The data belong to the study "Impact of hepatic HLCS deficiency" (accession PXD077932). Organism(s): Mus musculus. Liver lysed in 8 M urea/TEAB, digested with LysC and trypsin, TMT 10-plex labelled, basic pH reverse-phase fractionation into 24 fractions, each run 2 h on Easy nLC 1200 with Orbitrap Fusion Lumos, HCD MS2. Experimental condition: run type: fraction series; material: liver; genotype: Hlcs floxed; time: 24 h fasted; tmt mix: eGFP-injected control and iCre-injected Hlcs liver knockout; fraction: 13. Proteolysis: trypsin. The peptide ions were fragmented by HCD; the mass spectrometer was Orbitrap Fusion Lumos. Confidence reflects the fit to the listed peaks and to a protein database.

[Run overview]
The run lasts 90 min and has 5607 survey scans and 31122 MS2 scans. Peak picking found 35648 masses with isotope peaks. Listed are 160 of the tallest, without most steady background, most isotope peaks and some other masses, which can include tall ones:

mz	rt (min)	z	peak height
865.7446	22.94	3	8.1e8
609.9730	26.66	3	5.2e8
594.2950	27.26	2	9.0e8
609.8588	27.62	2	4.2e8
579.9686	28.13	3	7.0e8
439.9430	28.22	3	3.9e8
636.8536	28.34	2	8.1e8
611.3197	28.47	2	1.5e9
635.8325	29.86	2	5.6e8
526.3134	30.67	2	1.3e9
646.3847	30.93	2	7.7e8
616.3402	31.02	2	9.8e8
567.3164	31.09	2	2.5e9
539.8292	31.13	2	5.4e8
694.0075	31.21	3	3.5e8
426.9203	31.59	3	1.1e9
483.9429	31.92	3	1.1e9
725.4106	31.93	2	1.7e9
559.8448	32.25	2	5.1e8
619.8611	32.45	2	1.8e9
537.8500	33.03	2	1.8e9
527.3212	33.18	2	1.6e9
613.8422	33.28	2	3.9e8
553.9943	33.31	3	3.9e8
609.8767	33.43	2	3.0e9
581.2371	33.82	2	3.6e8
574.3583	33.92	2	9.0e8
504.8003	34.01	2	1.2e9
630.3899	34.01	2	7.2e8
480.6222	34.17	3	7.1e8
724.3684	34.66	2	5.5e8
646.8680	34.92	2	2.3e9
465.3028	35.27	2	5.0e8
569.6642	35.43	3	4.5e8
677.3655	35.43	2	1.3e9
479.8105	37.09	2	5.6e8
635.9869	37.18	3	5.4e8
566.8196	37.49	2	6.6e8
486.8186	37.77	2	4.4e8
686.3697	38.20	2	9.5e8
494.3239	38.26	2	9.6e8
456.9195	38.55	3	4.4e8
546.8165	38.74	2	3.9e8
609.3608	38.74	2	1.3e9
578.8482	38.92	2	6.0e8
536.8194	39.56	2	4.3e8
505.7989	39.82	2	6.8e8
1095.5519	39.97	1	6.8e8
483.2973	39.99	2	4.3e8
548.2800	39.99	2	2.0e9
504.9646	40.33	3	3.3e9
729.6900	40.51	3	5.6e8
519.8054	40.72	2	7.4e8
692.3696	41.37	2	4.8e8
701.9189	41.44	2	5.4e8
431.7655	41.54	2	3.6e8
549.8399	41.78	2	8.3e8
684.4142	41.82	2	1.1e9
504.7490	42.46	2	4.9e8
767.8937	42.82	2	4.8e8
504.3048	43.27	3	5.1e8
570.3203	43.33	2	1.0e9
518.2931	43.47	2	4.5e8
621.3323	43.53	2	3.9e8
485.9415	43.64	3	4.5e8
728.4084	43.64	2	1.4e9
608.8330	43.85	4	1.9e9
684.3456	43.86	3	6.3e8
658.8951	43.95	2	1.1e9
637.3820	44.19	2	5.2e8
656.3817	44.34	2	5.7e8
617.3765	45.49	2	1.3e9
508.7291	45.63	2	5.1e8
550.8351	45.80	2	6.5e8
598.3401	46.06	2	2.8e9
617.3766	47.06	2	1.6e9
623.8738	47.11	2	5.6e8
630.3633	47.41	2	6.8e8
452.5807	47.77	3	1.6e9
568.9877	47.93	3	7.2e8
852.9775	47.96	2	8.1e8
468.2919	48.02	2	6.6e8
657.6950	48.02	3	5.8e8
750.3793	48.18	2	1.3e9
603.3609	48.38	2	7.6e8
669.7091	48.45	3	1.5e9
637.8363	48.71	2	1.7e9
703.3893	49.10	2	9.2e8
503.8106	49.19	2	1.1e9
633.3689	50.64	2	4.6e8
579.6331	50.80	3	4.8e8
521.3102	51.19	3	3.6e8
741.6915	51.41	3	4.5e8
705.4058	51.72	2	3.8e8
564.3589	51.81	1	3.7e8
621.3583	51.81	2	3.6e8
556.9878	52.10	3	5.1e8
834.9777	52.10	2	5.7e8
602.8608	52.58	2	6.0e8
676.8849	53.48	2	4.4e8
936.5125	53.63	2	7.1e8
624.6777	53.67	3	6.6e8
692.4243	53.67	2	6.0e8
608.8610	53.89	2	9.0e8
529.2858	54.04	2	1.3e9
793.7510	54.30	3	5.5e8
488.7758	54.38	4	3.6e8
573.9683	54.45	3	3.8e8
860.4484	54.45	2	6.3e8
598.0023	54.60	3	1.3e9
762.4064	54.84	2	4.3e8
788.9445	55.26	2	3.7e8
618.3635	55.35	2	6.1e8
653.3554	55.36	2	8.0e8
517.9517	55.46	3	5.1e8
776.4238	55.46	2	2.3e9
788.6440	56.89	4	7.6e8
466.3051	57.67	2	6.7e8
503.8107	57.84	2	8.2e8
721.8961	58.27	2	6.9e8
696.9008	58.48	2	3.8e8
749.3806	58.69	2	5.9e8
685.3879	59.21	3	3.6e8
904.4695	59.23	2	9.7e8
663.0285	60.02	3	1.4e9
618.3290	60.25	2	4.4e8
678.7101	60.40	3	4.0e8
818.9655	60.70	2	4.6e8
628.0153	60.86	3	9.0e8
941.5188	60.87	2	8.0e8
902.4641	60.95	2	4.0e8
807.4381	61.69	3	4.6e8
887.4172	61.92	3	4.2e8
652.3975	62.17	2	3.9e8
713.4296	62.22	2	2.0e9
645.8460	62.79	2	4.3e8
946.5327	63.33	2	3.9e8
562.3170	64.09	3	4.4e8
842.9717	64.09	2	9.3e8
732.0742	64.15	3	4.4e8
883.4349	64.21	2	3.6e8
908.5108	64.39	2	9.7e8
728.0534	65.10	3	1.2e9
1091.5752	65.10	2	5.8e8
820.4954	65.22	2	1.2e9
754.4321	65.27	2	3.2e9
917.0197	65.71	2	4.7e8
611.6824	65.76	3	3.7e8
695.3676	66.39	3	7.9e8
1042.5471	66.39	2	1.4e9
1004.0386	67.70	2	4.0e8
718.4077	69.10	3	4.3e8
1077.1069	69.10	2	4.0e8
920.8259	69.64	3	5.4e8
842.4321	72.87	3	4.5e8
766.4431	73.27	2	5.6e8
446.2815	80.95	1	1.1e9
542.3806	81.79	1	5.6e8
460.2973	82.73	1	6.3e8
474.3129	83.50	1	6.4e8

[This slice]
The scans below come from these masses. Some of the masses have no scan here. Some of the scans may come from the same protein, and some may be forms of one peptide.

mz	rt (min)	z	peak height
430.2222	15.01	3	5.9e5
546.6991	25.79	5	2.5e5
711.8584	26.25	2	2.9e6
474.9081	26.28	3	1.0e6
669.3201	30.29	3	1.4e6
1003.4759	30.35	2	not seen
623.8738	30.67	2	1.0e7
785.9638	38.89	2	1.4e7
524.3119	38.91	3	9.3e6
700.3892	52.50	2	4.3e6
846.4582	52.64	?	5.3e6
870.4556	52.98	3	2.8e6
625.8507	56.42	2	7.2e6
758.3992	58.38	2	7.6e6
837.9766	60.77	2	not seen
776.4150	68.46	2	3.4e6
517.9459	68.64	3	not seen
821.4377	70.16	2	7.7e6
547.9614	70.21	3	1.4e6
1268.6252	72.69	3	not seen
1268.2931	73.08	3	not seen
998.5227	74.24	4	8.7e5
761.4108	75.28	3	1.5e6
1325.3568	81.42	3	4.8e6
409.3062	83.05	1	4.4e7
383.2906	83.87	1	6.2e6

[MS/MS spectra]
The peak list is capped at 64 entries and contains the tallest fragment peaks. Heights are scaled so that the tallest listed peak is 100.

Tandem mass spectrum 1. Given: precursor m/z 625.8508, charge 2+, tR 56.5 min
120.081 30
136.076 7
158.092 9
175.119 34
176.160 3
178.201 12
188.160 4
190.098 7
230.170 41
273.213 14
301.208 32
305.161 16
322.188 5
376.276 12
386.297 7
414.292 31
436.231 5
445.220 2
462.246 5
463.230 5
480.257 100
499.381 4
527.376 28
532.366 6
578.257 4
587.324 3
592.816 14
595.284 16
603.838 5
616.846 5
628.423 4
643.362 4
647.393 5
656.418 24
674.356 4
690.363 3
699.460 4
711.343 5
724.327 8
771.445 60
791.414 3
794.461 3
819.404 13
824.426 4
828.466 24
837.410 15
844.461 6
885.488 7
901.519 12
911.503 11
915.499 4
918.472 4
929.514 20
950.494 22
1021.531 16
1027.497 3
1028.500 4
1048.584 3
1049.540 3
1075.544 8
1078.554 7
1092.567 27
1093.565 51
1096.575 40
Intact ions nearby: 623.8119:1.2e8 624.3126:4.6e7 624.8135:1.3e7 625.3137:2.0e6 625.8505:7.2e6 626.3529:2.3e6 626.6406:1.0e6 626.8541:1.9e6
Fragment assignments: 175.119: y1 +R, 322.188: y2 +F, 480.257: y4 +GT, 595.284: y5 +D, 724.327: y6 +E, 837.410: y7 +L, 950.494: y8 +L, 301.208: b1 +[TMT6plex]-A, 414.292: b2 +L, 527.376: b3 +L, 656.418: b4 +E, 771.445: b5 +D, 828.466: b6 +G, 929.514: b7 +T, 158.092: y1-NH3, 305.161: y2-NH3, 462.246: y4-H2O, 463.230: y4-NH3, 578.257: y5-NH3, 819.404: y7-H2O, 911.503: b7-H2O, 273.213: a1, 386.297: a2, 499.381: a3, 628.423: a4, 901.519: a7, 616.846: precursor-H2O++, 120.081: immonium F, 230.170: tag ion
Hits:
* [TMT6plex]-ALLEDGTFR - firm, 99%
Protein: NmrA-like family domain-containing protein 1 (Nmral1, Q8K2T1)

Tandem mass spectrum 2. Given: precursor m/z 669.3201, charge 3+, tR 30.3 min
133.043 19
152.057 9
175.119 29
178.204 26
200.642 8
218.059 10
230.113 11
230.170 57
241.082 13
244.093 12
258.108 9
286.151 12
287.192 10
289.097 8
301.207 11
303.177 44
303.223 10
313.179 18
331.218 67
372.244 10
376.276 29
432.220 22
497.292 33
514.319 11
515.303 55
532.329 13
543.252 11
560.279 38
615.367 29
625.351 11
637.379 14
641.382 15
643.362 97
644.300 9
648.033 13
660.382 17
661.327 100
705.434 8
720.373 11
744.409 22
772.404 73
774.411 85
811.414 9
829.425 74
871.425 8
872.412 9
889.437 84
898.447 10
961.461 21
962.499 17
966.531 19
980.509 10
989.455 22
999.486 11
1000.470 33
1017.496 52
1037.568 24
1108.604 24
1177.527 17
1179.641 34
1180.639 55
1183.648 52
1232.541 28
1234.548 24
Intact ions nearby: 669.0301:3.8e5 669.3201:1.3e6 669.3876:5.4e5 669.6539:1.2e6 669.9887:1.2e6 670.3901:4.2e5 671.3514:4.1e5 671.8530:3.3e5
Fragment assignments: 175.119: y1 +R, 303.177: y2 +Q, 432.220: y3 +E, 560.279: y4 +Q, 661.327: y5 +T, 774.411: y6 +L, 889.437: y7 +D, 1017.496: y8 +Q, 1177.527: y9 +C[Carbamidomethyl], 1234.548: y10 +G, 331.218: b1 +[TMT6plex]-T, 515.303: b3 +PS, 643.362: b4 +Q, 772.404: b5 +E, 829.425: b6 +G, 989.455: b7 +C[Carbamidomethyl], 1232.541: b9 +QD, 286.151: y2-NH3, 543.252: y4-NH3, 644.300: y5-NH3, 871.425: y7-H2O, 872.412: y7-NH3, 999.486: y8-H2O, 1000.470: y8-NH3, 497.292: b3-H2O, 625.351: b4-H2O, 811.414: b6-H2O, 303.223: a1, 615.367: a4, 744.409: a5, 961.461: a7, 218.059: GC[Carbamidomethyl] internal, 230.113: TQ internal, 244.093: QD internal, 258.108: QE internal, 289.097: C[Carbamidomethyl]Q internal, 133.043: immonium C(cam), 230.170: tag ion
Hits:
* [TMT6plex]-TPSQEGC[Carbamidomethyl]QDLTQEQR - firm, 99%
Protein: Peroxisomal ATPase PEX1 (Pex1, Q5BL07)

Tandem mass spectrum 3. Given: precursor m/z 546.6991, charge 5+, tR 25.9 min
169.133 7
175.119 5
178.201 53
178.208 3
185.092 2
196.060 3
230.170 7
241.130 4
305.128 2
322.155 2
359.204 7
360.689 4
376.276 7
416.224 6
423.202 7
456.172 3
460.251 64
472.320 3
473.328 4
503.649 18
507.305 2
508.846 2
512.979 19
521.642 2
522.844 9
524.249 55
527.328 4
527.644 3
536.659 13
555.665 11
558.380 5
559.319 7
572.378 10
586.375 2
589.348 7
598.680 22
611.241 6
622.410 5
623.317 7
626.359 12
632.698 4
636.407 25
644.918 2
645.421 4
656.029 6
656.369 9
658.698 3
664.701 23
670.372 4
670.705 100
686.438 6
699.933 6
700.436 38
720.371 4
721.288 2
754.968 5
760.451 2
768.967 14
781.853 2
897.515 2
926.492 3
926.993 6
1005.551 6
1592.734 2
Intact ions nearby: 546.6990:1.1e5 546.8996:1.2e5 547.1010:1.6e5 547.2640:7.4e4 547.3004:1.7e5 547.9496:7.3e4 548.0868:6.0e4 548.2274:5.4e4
Fragment assignments: 175.119: y1 +R, 322.155: y2 +M[Oxidation], 423.202: y3 +T, 524.249: y4 +T, 623.317: y5 +V, 720.371: y6 +P, 360.689: y6++, 586.375: b3 +VK[TMT6plex]E, 472.320: b4++ +K[TMT6plex], 522.844: b5++ +T, 572.378: b6++ +V, 636.407: b7++ +Q, 700.436: b8++ +Q, 768.967: b9++ +H, 512.979: b9+++, 536.659: b10+++ +A, 555.665: b11+++ +G, 897.515: b12++ +E, 598.680: b12+++, 1005.551: b14++ +TD, 670.705: b14+++, 305.128: y2-NH3, 359.204: y3-CH4SO, 460.251: y4-CH4SO, 559.319: y5-CH4SO, 656.369: y6-CH4SO, 760.451: b9-NH3++, 558.380: a3, 686.438: K[TMT6plex]TVQ internal, 230.170: tag ion
Hits:
* VK[TMT6plex]EK[TMT6plex]TVQQHAGETDPVTTM[Oxidation]R - firm, 99%
Protein: Hydroxyacylglutathione hydrolase, mitochondrial (Hagh, Q99KB8)

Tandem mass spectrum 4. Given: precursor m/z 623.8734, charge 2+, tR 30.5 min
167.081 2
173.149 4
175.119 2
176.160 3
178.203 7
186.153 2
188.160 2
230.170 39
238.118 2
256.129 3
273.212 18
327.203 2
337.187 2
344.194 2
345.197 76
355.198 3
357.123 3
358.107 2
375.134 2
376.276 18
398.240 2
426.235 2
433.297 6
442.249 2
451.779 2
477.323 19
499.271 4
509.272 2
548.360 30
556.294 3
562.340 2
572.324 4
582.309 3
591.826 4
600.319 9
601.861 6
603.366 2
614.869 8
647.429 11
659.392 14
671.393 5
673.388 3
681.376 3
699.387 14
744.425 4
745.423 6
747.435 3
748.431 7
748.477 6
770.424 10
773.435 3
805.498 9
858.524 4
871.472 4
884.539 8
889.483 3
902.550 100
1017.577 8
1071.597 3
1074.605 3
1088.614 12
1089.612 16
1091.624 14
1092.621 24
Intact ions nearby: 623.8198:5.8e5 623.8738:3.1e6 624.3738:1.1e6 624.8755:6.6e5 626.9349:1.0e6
Fragment assignments: 376.276: y1 +K[TMT6plex], 477.323: y2 +T, 548.360: y3 +A, 647.429: y4 +V, 748.477: y5 +T, 805.498: y6 +G, 902.550: y7 +P, 451.779: y7++, 345.197: b1 +[TMT6plex]-D, 442.249: b2 +P, 499.271: b3 +G, 600.319: b4 +T, 699.387: b5 +V, 770.424: b6 +A, 871.472: b7 +T, 884.539: y7-H2O, 582.309: b4-H2O, 681.376: b5-H2O, 572.324: a4, 671.393: a5, 614.869: precursor-H2O++, 238.118: PGT-H2O internal, 256.129: PGT internal, 355.198: PGTV internal, 426.235: PGTVA internal, 230.170: tag ion
Hits:
* [TMT6plex]-DPGTVATK[TMT6plex] - firm, 99%
Protein: Signal transducing adapter molecule 1 (Stam, P70297)

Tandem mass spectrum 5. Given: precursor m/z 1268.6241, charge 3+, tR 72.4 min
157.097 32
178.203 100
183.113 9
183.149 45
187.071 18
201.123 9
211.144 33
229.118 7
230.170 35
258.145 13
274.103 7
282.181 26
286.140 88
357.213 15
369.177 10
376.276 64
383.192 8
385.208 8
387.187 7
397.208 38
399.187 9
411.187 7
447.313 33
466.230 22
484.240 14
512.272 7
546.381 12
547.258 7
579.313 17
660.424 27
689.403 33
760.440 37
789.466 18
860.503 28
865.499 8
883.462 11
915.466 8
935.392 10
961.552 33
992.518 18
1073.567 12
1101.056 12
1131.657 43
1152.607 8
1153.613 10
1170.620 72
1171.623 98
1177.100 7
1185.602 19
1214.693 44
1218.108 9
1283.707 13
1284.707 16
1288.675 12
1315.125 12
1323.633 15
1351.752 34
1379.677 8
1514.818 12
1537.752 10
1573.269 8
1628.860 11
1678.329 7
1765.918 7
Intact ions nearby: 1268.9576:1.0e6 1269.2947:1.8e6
Fragment assignments: no assignments
Hits: unknown

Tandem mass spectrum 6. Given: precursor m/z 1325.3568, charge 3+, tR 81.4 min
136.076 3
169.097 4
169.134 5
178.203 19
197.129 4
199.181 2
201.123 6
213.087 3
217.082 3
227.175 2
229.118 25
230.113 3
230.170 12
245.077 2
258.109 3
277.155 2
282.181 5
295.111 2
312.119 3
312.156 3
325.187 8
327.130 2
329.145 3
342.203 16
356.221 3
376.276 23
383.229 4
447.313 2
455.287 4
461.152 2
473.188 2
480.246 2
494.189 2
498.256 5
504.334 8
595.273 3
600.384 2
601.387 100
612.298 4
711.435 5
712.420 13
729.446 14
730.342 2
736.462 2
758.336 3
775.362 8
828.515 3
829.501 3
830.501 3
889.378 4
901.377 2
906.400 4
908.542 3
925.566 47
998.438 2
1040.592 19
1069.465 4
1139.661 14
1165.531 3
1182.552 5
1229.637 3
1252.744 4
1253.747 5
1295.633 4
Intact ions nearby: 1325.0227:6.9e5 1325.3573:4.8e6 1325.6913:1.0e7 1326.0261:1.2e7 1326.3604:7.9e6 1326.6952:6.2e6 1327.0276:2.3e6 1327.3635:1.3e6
Fragment assignments: 376.276: y1 +K[TMT6plex], 504.334: y2 +Q, 601.387: y3 +P, 729.446: y4 +Q, 828.515: y5 +V, 925.566: y6 +P, 1040.592: y7 +D, 1139.661: y8 +V, 1252.744: y9 +I, 229.118: b2 +VE, 342.203: b3 +L, 455.287: b4 +L, 736.462: b7 +PAL, 1229.637: b11, 711.435: y4-H2O, 712.420: y4-NH3, 908.542: y6-NH3, 201.123: a2, 169.097: PA internal, 169.134: PV-CO internal, 197.129: PV internal, 199.181: LL-CO internal, 213.087: DP internal, 217.082: TD internal, 227.175: LL internal, 230.113: TQ internal, 245.077: DE internal, 258.109: QE internal, 277.155: YL internal, 282.181: LPA internal, 295.111: YM internal, 312.156: VDP internal, 325.187: PVQ internal, 329.145: QEA internal, 356.221: ELL internal, 383.229: PALT internal, 461.152: DEDT internal, 473.188: IDED internal, 494.189: TDNY internal, 498.256: PALTD internal, 612.298: PALTDN internal, 136.076: immonium Y, 230.170: tag ion, 1253.747: y9 isotope
Hits:
* VELLPALTDNYMYLIIDEDTQEAAIVDPVQPQK[TMT6plex] - good, 90%
Protein: Hydroxyacylglutathione hydrolase, mitochondrial (Hagh, Q99KB8)

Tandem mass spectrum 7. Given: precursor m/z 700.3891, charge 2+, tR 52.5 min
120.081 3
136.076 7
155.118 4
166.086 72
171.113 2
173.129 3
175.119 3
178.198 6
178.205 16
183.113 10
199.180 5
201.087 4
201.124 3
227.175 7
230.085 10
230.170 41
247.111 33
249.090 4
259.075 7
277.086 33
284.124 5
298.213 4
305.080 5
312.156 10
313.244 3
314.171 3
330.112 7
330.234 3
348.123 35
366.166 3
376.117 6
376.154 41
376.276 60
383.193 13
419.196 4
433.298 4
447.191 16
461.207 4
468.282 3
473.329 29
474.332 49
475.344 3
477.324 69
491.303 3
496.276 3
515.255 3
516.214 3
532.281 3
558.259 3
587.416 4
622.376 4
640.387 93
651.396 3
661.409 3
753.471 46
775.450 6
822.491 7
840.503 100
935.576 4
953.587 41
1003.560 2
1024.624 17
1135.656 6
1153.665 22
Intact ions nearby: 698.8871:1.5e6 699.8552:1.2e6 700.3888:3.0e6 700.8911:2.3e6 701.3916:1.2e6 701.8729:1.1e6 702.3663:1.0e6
Fragment assignments: 376.276: y1 +K[TMT6plex], 477.324: y2 +T, 640.387: y3 +Y, 753.471: y4 +L, 840.503: y5 +S, 953.587: y6 +L, 1024.624: y7 +A, 1153.665: y8 +E, 247.111: b2 +VM[Oxidation], 376.154: b3 +E, 447.191: b4 +A, 622.376: y3-H2O, 822.491: y5-H2O, 935.576: y6-H2O, 1135.656: y8-H2O, 183.113: b2-CH4SO, 312.156: b3-CH4SO, 383.193: b4-CH4SO, 496.276: b5-CH4SO, 419.196: a4, 173.129: LS-CO internal, 201.087: EA internal, 201.124: LS internal, 249.090: M[Oxidation]E-CO internal, 259.075: M[Oxidation]E-H2O internal, 277.086: M[Oxidation]E internal, 314.171: EAL internal, 330.112: M[Oxidation]EA-H2O internal, 348.123: M[Oxidation]EA internal, 461.207: M[Oxidation]EAL internal, 136.076: immonium Y, 230.170: tag ion
Hits:
* VM[Oxidation]EALSLYTK[TMT6plex] - firm, 99%
Protein: Signal transducing adapter molecule 1 (Stam, P70297)

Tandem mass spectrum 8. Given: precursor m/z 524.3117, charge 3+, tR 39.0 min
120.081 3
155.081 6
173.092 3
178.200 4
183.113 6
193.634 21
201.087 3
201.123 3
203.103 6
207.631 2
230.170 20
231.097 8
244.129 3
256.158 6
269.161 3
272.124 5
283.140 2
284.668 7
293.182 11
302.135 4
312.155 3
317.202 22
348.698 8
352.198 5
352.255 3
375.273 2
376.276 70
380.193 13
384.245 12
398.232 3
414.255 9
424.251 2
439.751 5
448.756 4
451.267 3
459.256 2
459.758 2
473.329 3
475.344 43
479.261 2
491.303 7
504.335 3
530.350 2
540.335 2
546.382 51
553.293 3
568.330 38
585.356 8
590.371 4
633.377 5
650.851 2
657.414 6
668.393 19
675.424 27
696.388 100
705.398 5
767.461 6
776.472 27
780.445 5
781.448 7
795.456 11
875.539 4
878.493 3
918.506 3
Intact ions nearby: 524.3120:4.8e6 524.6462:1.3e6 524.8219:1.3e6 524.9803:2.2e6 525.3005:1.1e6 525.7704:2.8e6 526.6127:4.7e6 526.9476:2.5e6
Fragment assignments: 376.276: y1 +K[TMT6plex], 475.344: y2 +V, 546.382: y3 +A, 675.424: y4 +E, 776.472: y5 +T, 875.539: y6 +V, 317.202: b1 +[TMT6plex]-S, 414.255: b2 +P, 568.330: b4 +PG, 696.388: b5 +Q, 795.456: b6 +V, 657.414: y4-H2O, 878.493: b7-H2O, 540.335: a4, 668.393: a5, 767.461: a6, 155.081: PG internal, 173.092: EA-CO internal, 183.113: VT-H2O internal, 201.087: EA internal, 201.123: VT internal, 203.103: TE-CO internal, 231.097: TE internal, 283.140: PGQ internal, 302.135: TEA internal, 380.193: PPGQ internal, 479.261: PPGQV internal, 230.170: tag ion
Hits:
* [TMT6plex]-SPPGQVTEAVK[TMT6plex] - firm, 99%
Protein: Aldo-keto reductase family 1 member B1 (Akr1b1, P45376)

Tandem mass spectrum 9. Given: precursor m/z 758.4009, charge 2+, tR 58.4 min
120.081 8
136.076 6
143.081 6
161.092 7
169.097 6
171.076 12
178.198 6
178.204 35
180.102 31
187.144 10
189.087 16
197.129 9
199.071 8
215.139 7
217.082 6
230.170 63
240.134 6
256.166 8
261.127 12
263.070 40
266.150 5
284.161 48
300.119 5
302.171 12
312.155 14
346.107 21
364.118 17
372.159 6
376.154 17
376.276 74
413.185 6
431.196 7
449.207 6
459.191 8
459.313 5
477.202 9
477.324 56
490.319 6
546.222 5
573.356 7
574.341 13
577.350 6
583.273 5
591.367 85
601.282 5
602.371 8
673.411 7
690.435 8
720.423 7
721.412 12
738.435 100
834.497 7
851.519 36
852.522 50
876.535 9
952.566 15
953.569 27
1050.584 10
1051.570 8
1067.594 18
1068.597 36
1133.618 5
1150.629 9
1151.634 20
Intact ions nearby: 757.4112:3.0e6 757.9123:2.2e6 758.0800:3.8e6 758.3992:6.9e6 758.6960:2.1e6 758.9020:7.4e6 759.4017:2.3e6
Fragment assignments: 376.276: y1 +K[TMT6plex], 477.324: y2 +T, 591.367: y3 +N, 738.435: y4 +F, 851.519: y5 +L, 952.566: y6 +T, 1067.594: y7 +D, 189.087: b2 +ST, 302.171: b3 +L, 449.207: b4 +M[Oxidation], 459.313: y2-H2O, 573.356: y3-H2O, 574.341: y3-NH3, 720.423: y4-H2O, 721.412: y4-NH3, 834.497: y5-NH3, 1150.629: y8-CH4SO, 171.076: b2-H2O, 284.161: b3-H2O, 431.196: b4-H2O, 546.222: b5-H2O, 601.282: b6-CH4SO, 161.092: a2, 187.144: TL-CO internal, 197.129: TL-H2O internal, 199.071: DT-H2O internal, 215.139: TL internal, 217.082: DT internal, 261.127: LM[Oxidation] internal, 263.070: M[Oxidation]D internal, 346.107: M[Oxidation]DT-H2O internal, 364.118: M[Oxidation]DT internal, 376.154: LM[Oxidation]D internal, 477.202: TLM[Oxidation]D internal, 120.081: immonium F, 230.170: tag ion
Hits:
* STLM[Oxidation]DTLFNTK[TMT6plex] - firm, 99%
Protein: Septin-11 (Septin11, Q8C1B7) (or a close relative)

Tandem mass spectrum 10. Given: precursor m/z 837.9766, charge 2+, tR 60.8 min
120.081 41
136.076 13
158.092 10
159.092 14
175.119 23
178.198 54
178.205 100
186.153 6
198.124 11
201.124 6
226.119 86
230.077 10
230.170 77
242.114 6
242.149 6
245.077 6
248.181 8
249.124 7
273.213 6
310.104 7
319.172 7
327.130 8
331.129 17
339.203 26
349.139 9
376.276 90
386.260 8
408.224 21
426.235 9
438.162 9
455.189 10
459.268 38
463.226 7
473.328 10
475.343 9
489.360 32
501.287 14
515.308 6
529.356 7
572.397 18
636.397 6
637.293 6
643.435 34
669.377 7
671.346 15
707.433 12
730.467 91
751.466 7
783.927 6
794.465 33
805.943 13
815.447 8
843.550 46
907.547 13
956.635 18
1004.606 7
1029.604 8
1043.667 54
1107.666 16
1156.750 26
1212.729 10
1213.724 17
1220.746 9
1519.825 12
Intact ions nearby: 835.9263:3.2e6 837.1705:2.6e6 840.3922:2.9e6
Fragment assignments: 376.276: y1 +K[TMT6plex], 489.360: y2 +I, 636.397: y3 +M[Oxidation], 707.433: y4 +A, 794.465: y5 +S, 907.547: y6 +I, 1107.666: y8 +SL, 1220.746: y9 +L, 230.077: b2 +ND, 327.130: b3 +P, 455.189: b4 +Q, 572.397: y3-CH4SO, 643.435: y4-CH4SO, 730.467: y5-CH4SO, 843.550: y6-CH4SO, 956.635: y7-CH4SO, 1043.667: y8-CH4SO, 1156.750: y9-CH4SO, 310.104: b3-NH3, 438.162: b4-NH3, 637.293: b6-H2O, 230.170: tag ion
Hits:
* NDPQLSLISAM[Oxidation]IK[TMT6plex] - good, 90%
Protein: Signal transducing adapter molecule 1 (Stam, P70297)

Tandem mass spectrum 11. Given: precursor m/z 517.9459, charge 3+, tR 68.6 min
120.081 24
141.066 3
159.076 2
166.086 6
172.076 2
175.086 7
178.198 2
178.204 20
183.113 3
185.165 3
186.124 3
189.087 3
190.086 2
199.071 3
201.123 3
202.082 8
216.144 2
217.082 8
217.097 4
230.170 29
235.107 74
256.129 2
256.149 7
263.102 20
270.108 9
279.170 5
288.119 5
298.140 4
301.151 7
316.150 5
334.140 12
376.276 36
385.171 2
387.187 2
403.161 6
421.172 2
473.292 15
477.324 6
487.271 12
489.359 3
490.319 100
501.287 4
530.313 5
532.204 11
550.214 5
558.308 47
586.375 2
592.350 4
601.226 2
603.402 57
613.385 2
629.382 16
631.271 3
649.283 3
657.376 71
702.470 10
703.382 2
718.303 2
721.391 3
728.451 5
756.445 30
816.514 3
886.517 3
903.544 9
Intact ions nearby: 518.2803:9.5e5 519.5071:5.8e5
Fragment assignments: 376.276: y1 +K[TMT6plex], 490.319: y2 +N, 603.402: y3 +L, 702.470: y4 +V, 816.514: y5 +N, 903.544: y6 +S, 263.102: b2 +DF, 334.140: b3 +A, 421.172: b4 +S, 550.214: b5 +E, 649.283: b6 +V, 473.292: y2-NH3, 586.375: y3-NH3, 886.517: y6-NH3, 403.161: b4-H2O, 532.204: b5-H2O, 631.271: b6-H2O, 718.303: b7-H2O, 235.107: a2, 141.066: AS-H2O internal, 159.076: AS internal, 189.087: SE-CO internal, 199.071: SE-H2O internal, 202.082: SN internal, 217.082: SE internal, 270.108: ASE-H2O internal, 288.119: ASE internal, 298.140: SEV-H2O internal, 301.151: VSN internal, 316.150: SEV internal, 387.187: ASEV internal, 120.081: immonium F, 230.170: tag ion
Hits:
* DFASEVSNVLNK[TMT6plex] - firm, 99%
Protein: Signal transducing adapter molecule 1 (Stam, P70297)

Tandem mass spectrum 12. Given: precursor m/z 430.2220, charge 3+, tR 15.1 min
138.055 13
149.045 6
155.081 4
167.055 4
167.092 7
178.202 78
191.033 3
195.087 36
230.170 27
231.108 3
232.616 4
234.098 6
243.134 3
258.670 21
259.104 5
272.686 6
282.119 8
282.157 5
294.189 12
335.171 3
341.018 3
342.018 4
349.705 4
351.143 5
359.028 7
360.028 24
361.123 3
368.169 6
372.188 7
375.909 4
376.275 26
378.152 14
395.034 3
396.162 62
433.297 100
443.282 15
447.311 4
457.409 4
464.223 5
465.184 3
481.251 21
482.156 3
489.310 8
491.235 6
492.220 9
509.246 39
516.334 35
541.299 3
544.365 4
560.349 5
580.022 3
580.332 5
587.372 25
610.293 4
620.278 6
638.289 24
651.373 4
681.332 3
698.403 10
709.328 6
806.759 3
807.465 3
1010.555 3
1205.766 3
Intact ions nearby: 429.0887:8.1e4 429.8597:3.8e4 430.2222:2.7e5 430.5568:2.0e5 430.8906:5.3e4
Fragment assignments: 376.275: y1 +K[TMT6plex], 433.297: y2 +G, 580.332: y3 +M[Oxidation], 651.373: y4 +A, 195.087: b2 +HG, 282.119: b3 +S, 396.162: b4 +N, 509.246: b5 +L, 638.289: b6 +E, 709.328: b7 +A, 516.334: y3-CH4SO, 282.157: y3-NH3++, 587.372: y4-CH4SO, 378.152: b4-H2O, 491.235: b5-H2O, 492.220: b5-NH3, 620.278: b6-H2O, 167.092: a2, 368.169: a4, 481.251: a5, 610.293: a6, 681.332: a7, 243.134: LE internal, 259.104: GSN internal, 372.188: GSNL internal, 230.170: tag ion
Hits:
* HGSNLEAM[Oxidation]GK[TMT6plex] - firm, 99%
Protein: Acetyl-CoA acetyltransferase, cytosolic (Acat2, Q8CAY6)

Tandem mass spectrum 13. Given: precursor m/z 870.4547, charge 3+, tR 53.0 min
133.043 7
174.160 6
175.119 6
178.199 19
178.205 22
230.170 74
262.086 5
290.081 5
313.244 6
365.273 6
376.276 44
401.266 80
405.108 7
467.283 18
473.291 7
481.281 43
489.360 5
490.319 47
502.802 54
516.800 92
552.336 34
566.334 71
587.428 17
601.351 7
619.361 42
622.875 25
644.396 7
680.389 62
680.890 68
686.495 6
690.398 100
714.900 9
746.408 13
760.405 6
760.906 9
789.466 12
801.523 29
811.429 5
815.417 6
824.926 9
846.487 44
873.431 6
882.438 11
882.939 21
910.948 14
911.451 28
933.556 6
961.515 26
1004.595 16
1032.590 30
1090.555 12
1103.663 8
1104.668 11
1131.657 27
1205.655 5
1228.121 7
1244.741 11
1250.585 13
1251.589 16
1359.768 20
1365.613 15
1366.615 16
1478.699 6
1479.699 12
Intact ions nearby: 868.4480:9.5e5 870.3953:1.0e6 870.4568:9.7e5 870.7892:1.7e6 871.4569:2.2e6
Fragment assignments: 376.276: y1 +K[TMT6plex], 490.319: y2 +N, 619.361: y3 +E, 690.398: y4 +A, 789.466: y5 +V, 846.487: y6 +G, 961.515: y7 +D, 1090.555: y8 +E, 1250.585: y9 +C[Carbamidomethyl], 1365.613: y10 +D, 1478.699: y11 +L, 587.428: b1 +[TMT6plex]-K[TMT6plex], 686.495: b2 +V, 801.523: b3 +D, 401.266: b3++, 481.281: b4++ +C[Carbamidomethyl], 1032.590: b5 +A, 516.800: b5++, 1131.657: b6 +V, 566.334: b6++, 1244.741: b7 +L, 622.875: b7++, 1359.768: b8 +D, 680.389: b8++, 760.405: b9++ +C[Carbamidomethyl], 824.926: b10++ +E, 882.438: b11++ +D, 910.948: b12++ +G, 473.291: y2-NH3, 601.351: y3-H2O, 873.431: b11-H2O++, 1004.595: a5, 1103.663: a6, 262.086: C[Carbamidomethyl]E-CO internal, 290.081: C[Carbamidomethyl]E internal, 405.108: DC[Carbamidomethyl]E internal, 133.043: immonium C(cam), 230.170: tag ion, 680.890: b8++ isotope, 760.906: b9++ isotope, 882.939: b11++ isotope, 911.451: b12++ isotope, 1104.668: a6 isotope, 1251.589: y9 isotope, 1366.615: y10 isotope
Hits:
* [TMT6plex]-K[TMT6plex]VDC[Carbamidomethyl]AVLDC[Carbamidomethyl]EDGVAENK[TMT6plex] - firm, 99%
Protein: Citramalyl-CoA lyase, mitochondrial (Clybl, Q8R4N0)

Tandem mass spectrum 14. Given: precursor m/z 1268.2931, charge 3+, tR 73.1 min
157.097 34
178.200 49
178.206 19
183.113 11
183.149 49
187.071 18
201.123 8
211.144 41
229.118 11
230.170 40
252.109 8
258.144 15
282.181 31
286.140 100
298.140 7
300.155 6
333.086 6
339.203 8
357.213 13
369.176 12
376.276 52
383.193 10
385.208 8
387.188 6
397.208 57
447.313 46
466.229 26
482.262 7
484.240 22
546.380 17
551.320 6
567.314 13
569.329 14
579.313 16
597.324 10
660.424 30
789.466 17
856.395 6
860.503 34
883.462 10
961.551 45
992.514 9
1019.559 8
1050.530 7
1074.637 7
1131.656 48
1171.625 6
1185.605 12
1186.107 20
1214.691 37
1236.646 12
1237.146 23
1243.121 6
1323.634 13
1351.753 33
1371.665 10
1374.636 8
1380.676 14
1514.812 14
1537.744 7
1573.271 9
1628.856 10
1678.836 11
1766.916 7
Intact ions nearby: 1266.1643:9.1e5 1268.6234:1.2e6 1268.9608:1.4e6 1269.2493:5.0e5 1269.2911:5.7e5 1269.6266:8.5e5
Fragment assignments: 376.276: y1 +K[TMT6plex], 447.313: y2 +A, 546.380: y3 +V, 660.424: y4 +N, 789.466: y5 +E, 860.503: y6 +A, 961.551: y7 +T, 1074.637: y8 +I, 1131.656: y9 +G, 157.097: b2 +VG, 286.140: b3 +E, 385.208: b4 +V, 482.262: b5 +P, 1214.691: y10-CH4SO, 1351.753: y11-CH4SO, 1514.812: y12-CH4SO, 1628.856: y13-CH4SO, 258.144: a3, 357.213: a4, 282.181: PLA internal, 300.155: LAD internal, 333.086: C[Carbamidomethyl]DG internal, 383.193: GEVP internal, 387.188: LADS internal, 397.208: PLAD internal, 484.240: PLADS internal, 597.324: PLADSI internal, 230.170: tag ion
Hits:
* VGEVPLADSILC[Carbamidomethyl]DGLTDAFHNYHM[Oxidation]GITAENVAK[TMT6plex] - good, 85%
Protein: a variant or close relative of Acetyl-CoA acetyltransferase, cytosolic (Acat2, Q8CAY6)

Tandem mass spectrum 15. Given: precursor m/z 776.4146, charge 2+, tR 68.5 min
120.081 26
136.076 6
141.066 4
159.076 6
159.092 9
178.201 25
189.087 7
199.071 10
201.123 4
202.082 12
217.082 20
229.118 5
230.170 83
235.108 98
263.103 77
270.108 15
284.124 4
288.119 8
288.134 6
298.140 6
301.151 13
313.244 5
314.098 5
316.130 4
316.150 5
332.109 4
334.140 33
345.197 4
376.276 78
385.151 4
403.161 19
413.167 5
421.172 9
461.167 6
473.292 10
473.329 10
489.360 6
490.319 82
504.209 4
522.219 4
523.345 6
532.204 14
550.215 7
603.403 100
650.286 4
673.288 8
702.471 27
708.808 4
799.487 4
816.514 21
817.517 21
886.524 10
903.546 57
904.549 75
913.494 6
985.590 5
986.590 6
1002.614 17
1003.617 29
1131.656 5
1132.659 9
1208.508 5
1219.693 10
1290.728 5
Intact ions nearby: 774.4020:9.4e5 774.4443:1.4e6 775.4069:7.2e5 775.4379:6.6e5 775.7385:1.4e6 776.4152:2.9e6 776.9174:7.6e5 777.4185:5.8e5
The same neutral mass as scan 11, at another charge and at about the same time. Shared peaks include that scan's b4, b5, y1, y2, y3, y4, y5 and y6.
Fragment assignments: 376.276: y1 +K[TMT6plex], 490.319: y2 +N, 603.403: y3 +L, 702.471: y4 +V, 816.514: y5 +N, 903.546: y6 +S, 1002.614: y7 +V, 1131.656: y8 +E, 263.103: b2 +DF, 334.140: b3 +A, 421.172: b4 +S, 550.215: b5 +E, 473.292: y2-NH3, 799.487: y5-NH3, 886.524: y6-NH3, 985.590: y7-NH3, 316.130: b3-H2O, 403.161: b4-H2O, 532.204: b5-H2O, 235.108: a2, 522.219: a5, 141.066: AS-H2O internal, 159.076: AS internal, 189.087: SE-CO internal, 199.071: SE-H2O internal, 201.123: EV-CO internal, 202.082: SN internal, 217.082: SE internal, 229.118: EV internal, 270.108: ASE-H2O internal, 288.119: ASE internal, 298.140: SEV-H2O internal, 301.151: VSN internal, 316.150: SEV internal, 120.081: immonium F, 230.170: tag ion, 817.517: y5 isotope, 986.590: y7-NH3 isotope
Hits:
* DFASEVSNVLNK[TMT6plex] - firm, 99%
Protein: Signal transducing adapter molecule 1 (Stam, P70297)

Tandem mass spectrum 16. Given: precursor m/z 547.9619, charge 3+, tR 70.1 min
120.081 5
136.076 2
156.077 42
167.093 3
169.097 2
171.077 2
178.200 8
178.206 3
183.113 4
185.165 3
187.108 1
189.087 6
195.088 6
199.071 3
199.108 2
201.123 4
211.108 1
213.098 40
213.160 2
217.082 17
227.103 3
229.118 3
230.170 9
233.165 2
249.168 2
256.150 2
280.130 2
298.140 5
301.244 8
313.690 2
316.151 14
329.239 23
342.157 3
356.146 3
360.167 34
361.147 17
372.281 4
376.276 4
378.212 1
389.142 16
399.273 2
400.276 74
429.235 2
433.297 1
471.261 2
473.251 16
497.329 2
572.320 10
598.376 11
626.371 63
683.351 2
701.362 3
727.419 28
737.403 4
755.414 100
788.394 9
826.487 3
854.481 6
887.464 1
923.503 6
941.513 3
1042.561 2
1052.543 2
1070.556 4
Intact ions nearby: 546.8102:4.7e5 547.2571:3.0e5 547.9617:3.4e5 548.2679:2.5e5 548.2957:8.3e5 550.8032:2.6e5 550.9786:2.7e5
Fragment assignments: 156.077: y1 +H, 213.098: y2 +G, 360.167: y3 +F, 473.251: y4 +I, 572.320: y5 +V, 701.362: y6 +E, 788.394: y7 +S, 887.464: y8 +V, 329.239: b1 +[TMT6plex]-V, 400.276: b2 +A, 497.329: b3 +P, 626.371: b4 +E, 755.414: b5 +E, 854.481: b6 +V, 941.513: b7 +S, 1070.556: b8 +E, 195.088: y2-H2O, 342.157: y3-H2O, 683.351: y6-H2O, 737.403: b5-H2O, 923.503: b7-H2O, 1052.543: b8-H2O, 301.244: a1, 372.281: a2, 598.376: a4, 727.419: a5, 826.487: a6, 1042.561: a8, 169.097: AP internal, 185.165: VI-CO internal, 187.108: VS internal, 189.087: SE-CO internal, 199.071: SE-H2O internal, 199.108: PE-CO internal, 201.123: EV-CO internal, 211.108: EV-H2O internal, 213.160: VI internal, 217.082: SE internal, 227.103: PE internal, 229.118: EV internal, 280.130: APE-H2O internal, 298.140: APE internal, 316.151: EVS internal, 356.146: PEE internal, 429.235: SEVI internal, 120.081: immonium F, 230.170: tag ion
Hits:
* [TMT6plex]-VAPEEVSEVIFGH - firm, 99%
Protein: Acetyl-CoA acetyltransferase, cytosolic (Acat2, Q8CAY6)

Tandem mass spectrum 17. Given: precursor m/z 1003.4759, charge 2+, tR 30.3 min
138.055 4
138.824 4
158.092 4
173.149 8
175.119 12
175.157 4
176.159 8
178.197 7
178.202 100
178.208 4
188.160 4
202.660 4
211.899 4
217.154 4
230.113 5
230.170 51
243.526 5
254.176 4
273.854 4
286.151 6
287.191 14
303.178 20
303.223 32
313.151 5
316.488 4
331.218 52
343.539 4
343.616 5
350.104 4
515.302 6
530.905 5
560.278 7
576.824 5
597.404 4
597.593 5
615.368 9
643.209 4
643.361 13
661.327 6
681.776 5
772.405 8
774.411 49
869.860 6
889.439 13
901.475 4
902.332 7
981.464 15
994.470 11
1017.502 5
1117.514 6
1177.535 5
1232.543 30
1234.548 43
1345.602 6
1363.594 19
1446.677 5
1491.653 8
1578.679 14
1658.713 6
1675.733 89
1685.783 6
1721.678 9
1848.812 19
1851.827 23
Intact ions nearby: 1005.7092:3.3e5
The same neutral mass as scan 2, in a different charge state and at about the same time. The peaks in common include that scan's y2, y4, y5, y6, y7, y8, y9 and y10.
Fragment assignments: 175.119: y1 +R, 303.178: y2 +Q, 560.278: y4 +QE, 661.327: y5 +T, 774.411: y6 +L, 889.439: y7 +D, 1017.502: y8 +Q, 1177.535: y9 +C[Carbamidomethyl], 1234.548: y10 +G, 1363.594: y11 +E, 1491.653: y12 +Q, 1578.679: y13 +S, 1675.733: y14 +P, 331.218: b1 +[TMT6plex]-T, 515.302: b3 +PS, 643.361: b4 +Q, 772.405: b5 +E, 1117.514: b8 +GC[Carbamidomethyl]Q, 1232.543: b9 +D, 1446.677: b11 +LT, 158.092: y1-NH3, 286.151: y2-NH3, 1658.713: y14-NH3, 303.223: a1, 615.368: a4, 994.470: precursor-H2O++, 230.113: TQ internal, 313.151: PSQ internal, 230.170: tag ion
Hits:
* [TMT6plex]-TPSQEGC[Carbamidomethyl]QDLTQEQR - firm, 99%
Protein: Peroxisomal ATPase PEX1 (Pex1, Q5BL07)

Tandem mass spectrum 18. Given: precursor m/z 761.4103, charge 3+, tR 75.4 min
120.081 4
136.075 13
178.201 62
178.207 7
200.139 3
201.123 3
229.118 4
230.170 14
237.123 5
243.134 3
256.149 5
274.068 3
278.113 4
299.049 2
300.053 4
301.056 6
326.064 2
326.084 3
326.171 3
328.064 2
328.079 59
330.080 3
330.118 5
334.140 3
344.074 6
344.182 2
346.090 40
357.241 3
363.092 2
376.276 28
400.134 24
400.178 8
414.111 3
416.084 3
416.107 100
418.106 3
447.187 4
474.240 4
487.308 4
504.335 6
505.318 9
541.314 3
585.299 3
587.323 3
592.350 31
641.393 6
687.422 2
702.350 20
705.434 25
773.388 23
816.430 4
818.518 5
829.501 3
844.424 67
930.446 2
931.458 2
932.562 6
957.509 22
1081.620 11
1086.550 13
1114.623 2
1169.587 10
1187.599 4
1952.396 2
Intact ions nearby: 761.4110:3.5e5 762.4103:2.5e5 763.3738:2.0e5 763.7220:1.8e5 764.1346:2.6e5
Fragment assignments: 376.276: y1 +K[TMT6plex], 505.318: y2 +E, 592.350: y3 +S, 705.434: y4 +L, 818.518: y5 +L, 932.562: y6 +N, 474.240: b2 +[TMT6plex]-ED, 587.323: b3 +I, 702.350: b4 +D, 773.388: b5 +A, 844.424: b6 +A, 957.509: b7 +I, 1086.550: b8 +E, 1187.599: b9 +T, 487.308: y2-H2O, 687.422: y4-H2O, 1169.587: b9-H2O, 816.430: a6, 326.171: IET-H2O internal, 344.182: IET internal, 136.075: immonium Y, 230.170: tag ion
Hits:
* [TMT6plex]-EDIDAAIETYNLLSEK[TMT6plex] - firm, 99%
Protein: Ribonucleoside-diphosphate reductase large subunit (Rrm1, P07742)

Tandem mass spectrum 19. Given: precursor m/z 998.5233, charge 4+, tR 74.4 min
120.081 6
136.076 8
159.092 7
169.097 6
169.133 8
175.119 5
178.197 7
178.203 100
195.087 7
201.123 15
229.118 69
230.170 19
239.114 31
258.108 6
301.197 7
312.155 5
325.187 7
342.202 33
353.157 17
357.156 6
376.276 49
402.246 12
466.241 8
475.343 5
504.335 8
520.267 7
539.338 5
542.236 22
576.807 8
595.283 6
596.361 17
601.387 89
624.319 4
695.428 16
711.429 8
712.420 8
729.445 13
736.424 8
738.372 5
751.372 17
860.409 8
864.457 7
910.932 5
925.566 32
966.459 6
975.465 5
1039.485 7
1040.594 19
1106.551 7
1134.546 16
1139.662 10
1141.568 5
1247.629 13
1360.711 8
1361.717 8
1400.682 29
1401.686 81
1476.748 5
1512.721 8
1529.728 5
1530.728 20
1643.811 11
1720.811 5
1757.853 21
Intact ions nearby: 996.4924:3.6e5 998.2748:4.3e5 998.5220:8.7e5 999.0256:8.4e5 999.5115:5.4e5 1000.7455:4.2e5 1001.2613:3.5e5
Compared with scan 6, this peptide measures about 17.02 Da heavier. Shared peaks include scan 6's y1, y2, y3, y4, y6, y7 and y8.
Fragment assignments: 376.276: y1 +K[TMT6plex], 504.335: y2 +Q, 601.387: y3 +P, 301.197: y3++, 729.445: y4 +Q, 925.566: y6 +PV, 1040.594: y7 +D, 1139.662: y8 +V, 712.420: y4-NH3, 1360.711: b10-NH3, 312.155: VDP internal, 325.187: PVQ internal, 342.202: IID internal, 136.076: immonium Y, 230.170: tag ion, 1361.717: b10-NH3 isotope
Hits:
* [TMT6plex]-LLPALTDNYM[Oxidation]YLIIDEDTQEAAIVDPVQPQK[TMT6plex] - tentative, 60%
Protein: Hydroxyacylglutathione hydrolase, mitochondrial (Hagh, Q99KB8), if the peptide is right

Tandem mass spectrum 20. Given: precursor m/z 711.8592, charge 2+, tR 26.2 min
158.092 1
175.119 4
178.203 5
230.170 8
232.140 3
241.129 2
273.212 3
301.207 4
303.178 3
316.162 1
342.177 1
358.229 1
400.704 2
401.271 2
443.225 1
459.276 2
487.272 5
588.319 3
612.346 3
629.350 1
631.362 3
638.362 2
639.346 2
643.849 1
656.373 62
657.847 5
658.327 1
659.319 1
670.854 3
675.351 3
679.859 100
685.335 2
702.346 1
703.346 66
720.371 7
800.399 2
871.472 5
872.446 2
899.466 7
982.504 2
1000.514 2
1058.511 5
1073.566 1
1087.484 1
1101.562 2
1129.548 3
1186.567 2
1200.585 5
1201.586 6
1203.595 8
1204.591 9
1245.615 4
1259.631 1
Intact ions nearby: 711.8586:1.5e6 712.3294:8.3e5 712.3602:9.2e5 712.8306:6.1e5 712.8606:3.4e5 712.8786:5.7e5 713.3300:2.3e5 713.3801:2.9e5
Fragment assignments: 175.119: y1 +R, 720.371: y6, 301.207: b1 +[TMT6plex]-A, 358.229: b2 +G, 487.272: b3 +E, 588.319: b4 +T, 703.346: b5 +D, 800.399: b6 +P, 899.466: b7 +V, 1000.514: b8 +T, 1101.562: b9 +T, 158.092: y1-NH3, 656.373: y6-CH4SO, 872.446: y8-CH4SO, 1058.511: y10-CH4SO, 685.335: b5-H2O, 982.504: b8-H2O, 273.212: a1, 459.276: a3, 675.351: a5, 871.472: a7, 1073.566: a9, 679.859: precursor-CH4SO++, 230.170: tag ion
Hits:
* [TMT6plex]-AGETDPVTTM[Oxidation]R - firm, 99%
Protein: Hydroxyacylglutathione hydrolase, mitochondrial (Hagh, Q99KB8)

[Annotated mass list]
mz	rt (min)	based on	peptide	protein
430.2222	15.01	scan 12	HGSNLEAM[Oxidation]GK[TMT6plex]	Acat2
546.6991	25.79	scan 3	VK[TMT6plex]EK[TMT6plex]TVQQHAGETDPVTTM[Oxidation]R	Hagh
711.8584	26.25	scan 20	[TMT6plex]-AGETDPVTTM[Oxidation]R	Hagh
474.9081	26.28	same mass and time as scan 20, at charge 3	[TMT6plex]-AGETDPVTTM[Oxidation]R	Hagh
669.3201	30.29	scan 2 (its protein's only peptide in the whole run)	[TMT6plex]-TPSQEGC[Carbamidomethyl]QDLTQEQR	Pex1 (rests on one peptide)
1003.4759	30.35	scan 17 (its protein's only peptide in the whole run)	[TMT6plex]-TPSQEGC[Carbamidomethyl]QDLTQEQR	Pex1 (rests on one peptide)
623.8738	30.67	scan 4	[TMT6plex]-DPGTVATK[TMT6plex]	Stam
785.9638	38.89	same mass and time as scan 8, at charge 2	[TMT6plex]-SPPGQVTEAVK[TMT6plex]	Akr1b1
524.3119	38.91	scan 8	[TMT6plex]-SPPGQVTEAVK[TMT6plex]	Akr1b1
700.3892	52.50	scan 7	VM[Oxidation]EALSLYTK[TMT6plex]	Stam
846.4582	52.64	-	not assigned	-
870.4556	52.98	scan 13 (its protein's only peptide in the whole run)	[TMT6plex]-K[TMT6plex]VDC[Carbamidomethyl]AVLDC[Carbamidomethyl]EDGVAENK[TMT6plex]	Clybl (rests on one peptide)
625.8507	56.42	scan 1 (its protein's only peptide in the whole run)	[TMT6plex]-ALLEDGTFR	Nmral1 (rests on one peptide)
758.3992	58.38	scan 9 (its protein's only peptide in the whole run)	STLM[Oxidation]DTLFNTK[TMT6plex]	Septin11 (or a close relative) (rests on one peptide)
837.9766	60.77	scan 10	NDPQLSLISAM[Oxidation]IK[TMT6plex]	Stam
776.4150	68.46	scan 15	DFASEVSNVLNK[TMT6plex]	Stam
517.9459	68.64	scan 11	DFASEVSNVLNK[TMT6plex]	Stam
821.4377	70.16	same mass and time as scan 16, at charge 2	[TMT6plex]-VAPEEVSEVIFGH	Acat2
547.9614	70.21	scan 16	[TMT6plex]-VAPEEVSEVIFGH	Acat2
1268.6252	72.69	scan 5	not assigned	-
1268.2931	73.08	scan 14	VGEVPLADSILC[Carbamidomethyl]DGLTDAFHNYHM[Oxidation]GITAENVAK[TMT6plex]	a variant or close relative of Acat2
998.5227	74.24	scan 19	[TMT6plex]-LLPALTDNYM[Oxidation]YLIIDEDTQEAAIVDPVQPQK[TMT6plex] (uncertain)	Hagh, if the peptide is right
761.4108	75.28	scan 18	[TMT6plex]-EDIDAAIETYNLLSEK[TMT6plex]	Rrm1
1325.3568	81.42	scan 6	VELLPALTDNYMYLIIDEDTQEAAIVDPVQPQK[TMT6plex]	Hagh
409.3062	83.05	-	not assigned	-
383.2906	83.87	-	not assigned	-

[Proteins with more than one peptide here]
- Scans 3, 6 and 20: 3 peptides of Hydroxyacylglutathione hydrolase, mitochondrial (Hagh, Q99KB8). These scans cover residues 52-84 and 276-295 of its 309 residues. Scan 19 may belong here too.
- Scans 4, 7, 10, 11 and 15: 4 peptides of Signal transducing adapter molecule 1 (Stam, P70297). These scans cover residues 88-99, 121-133, 163-170 and 364-373 of its 548 residues.
- Scans 12, 14 and 16: 3 peptides of Acetyl-CoA acetyltransferase, cytosolic (Acat2, Q8CAY6) or of its close relatives.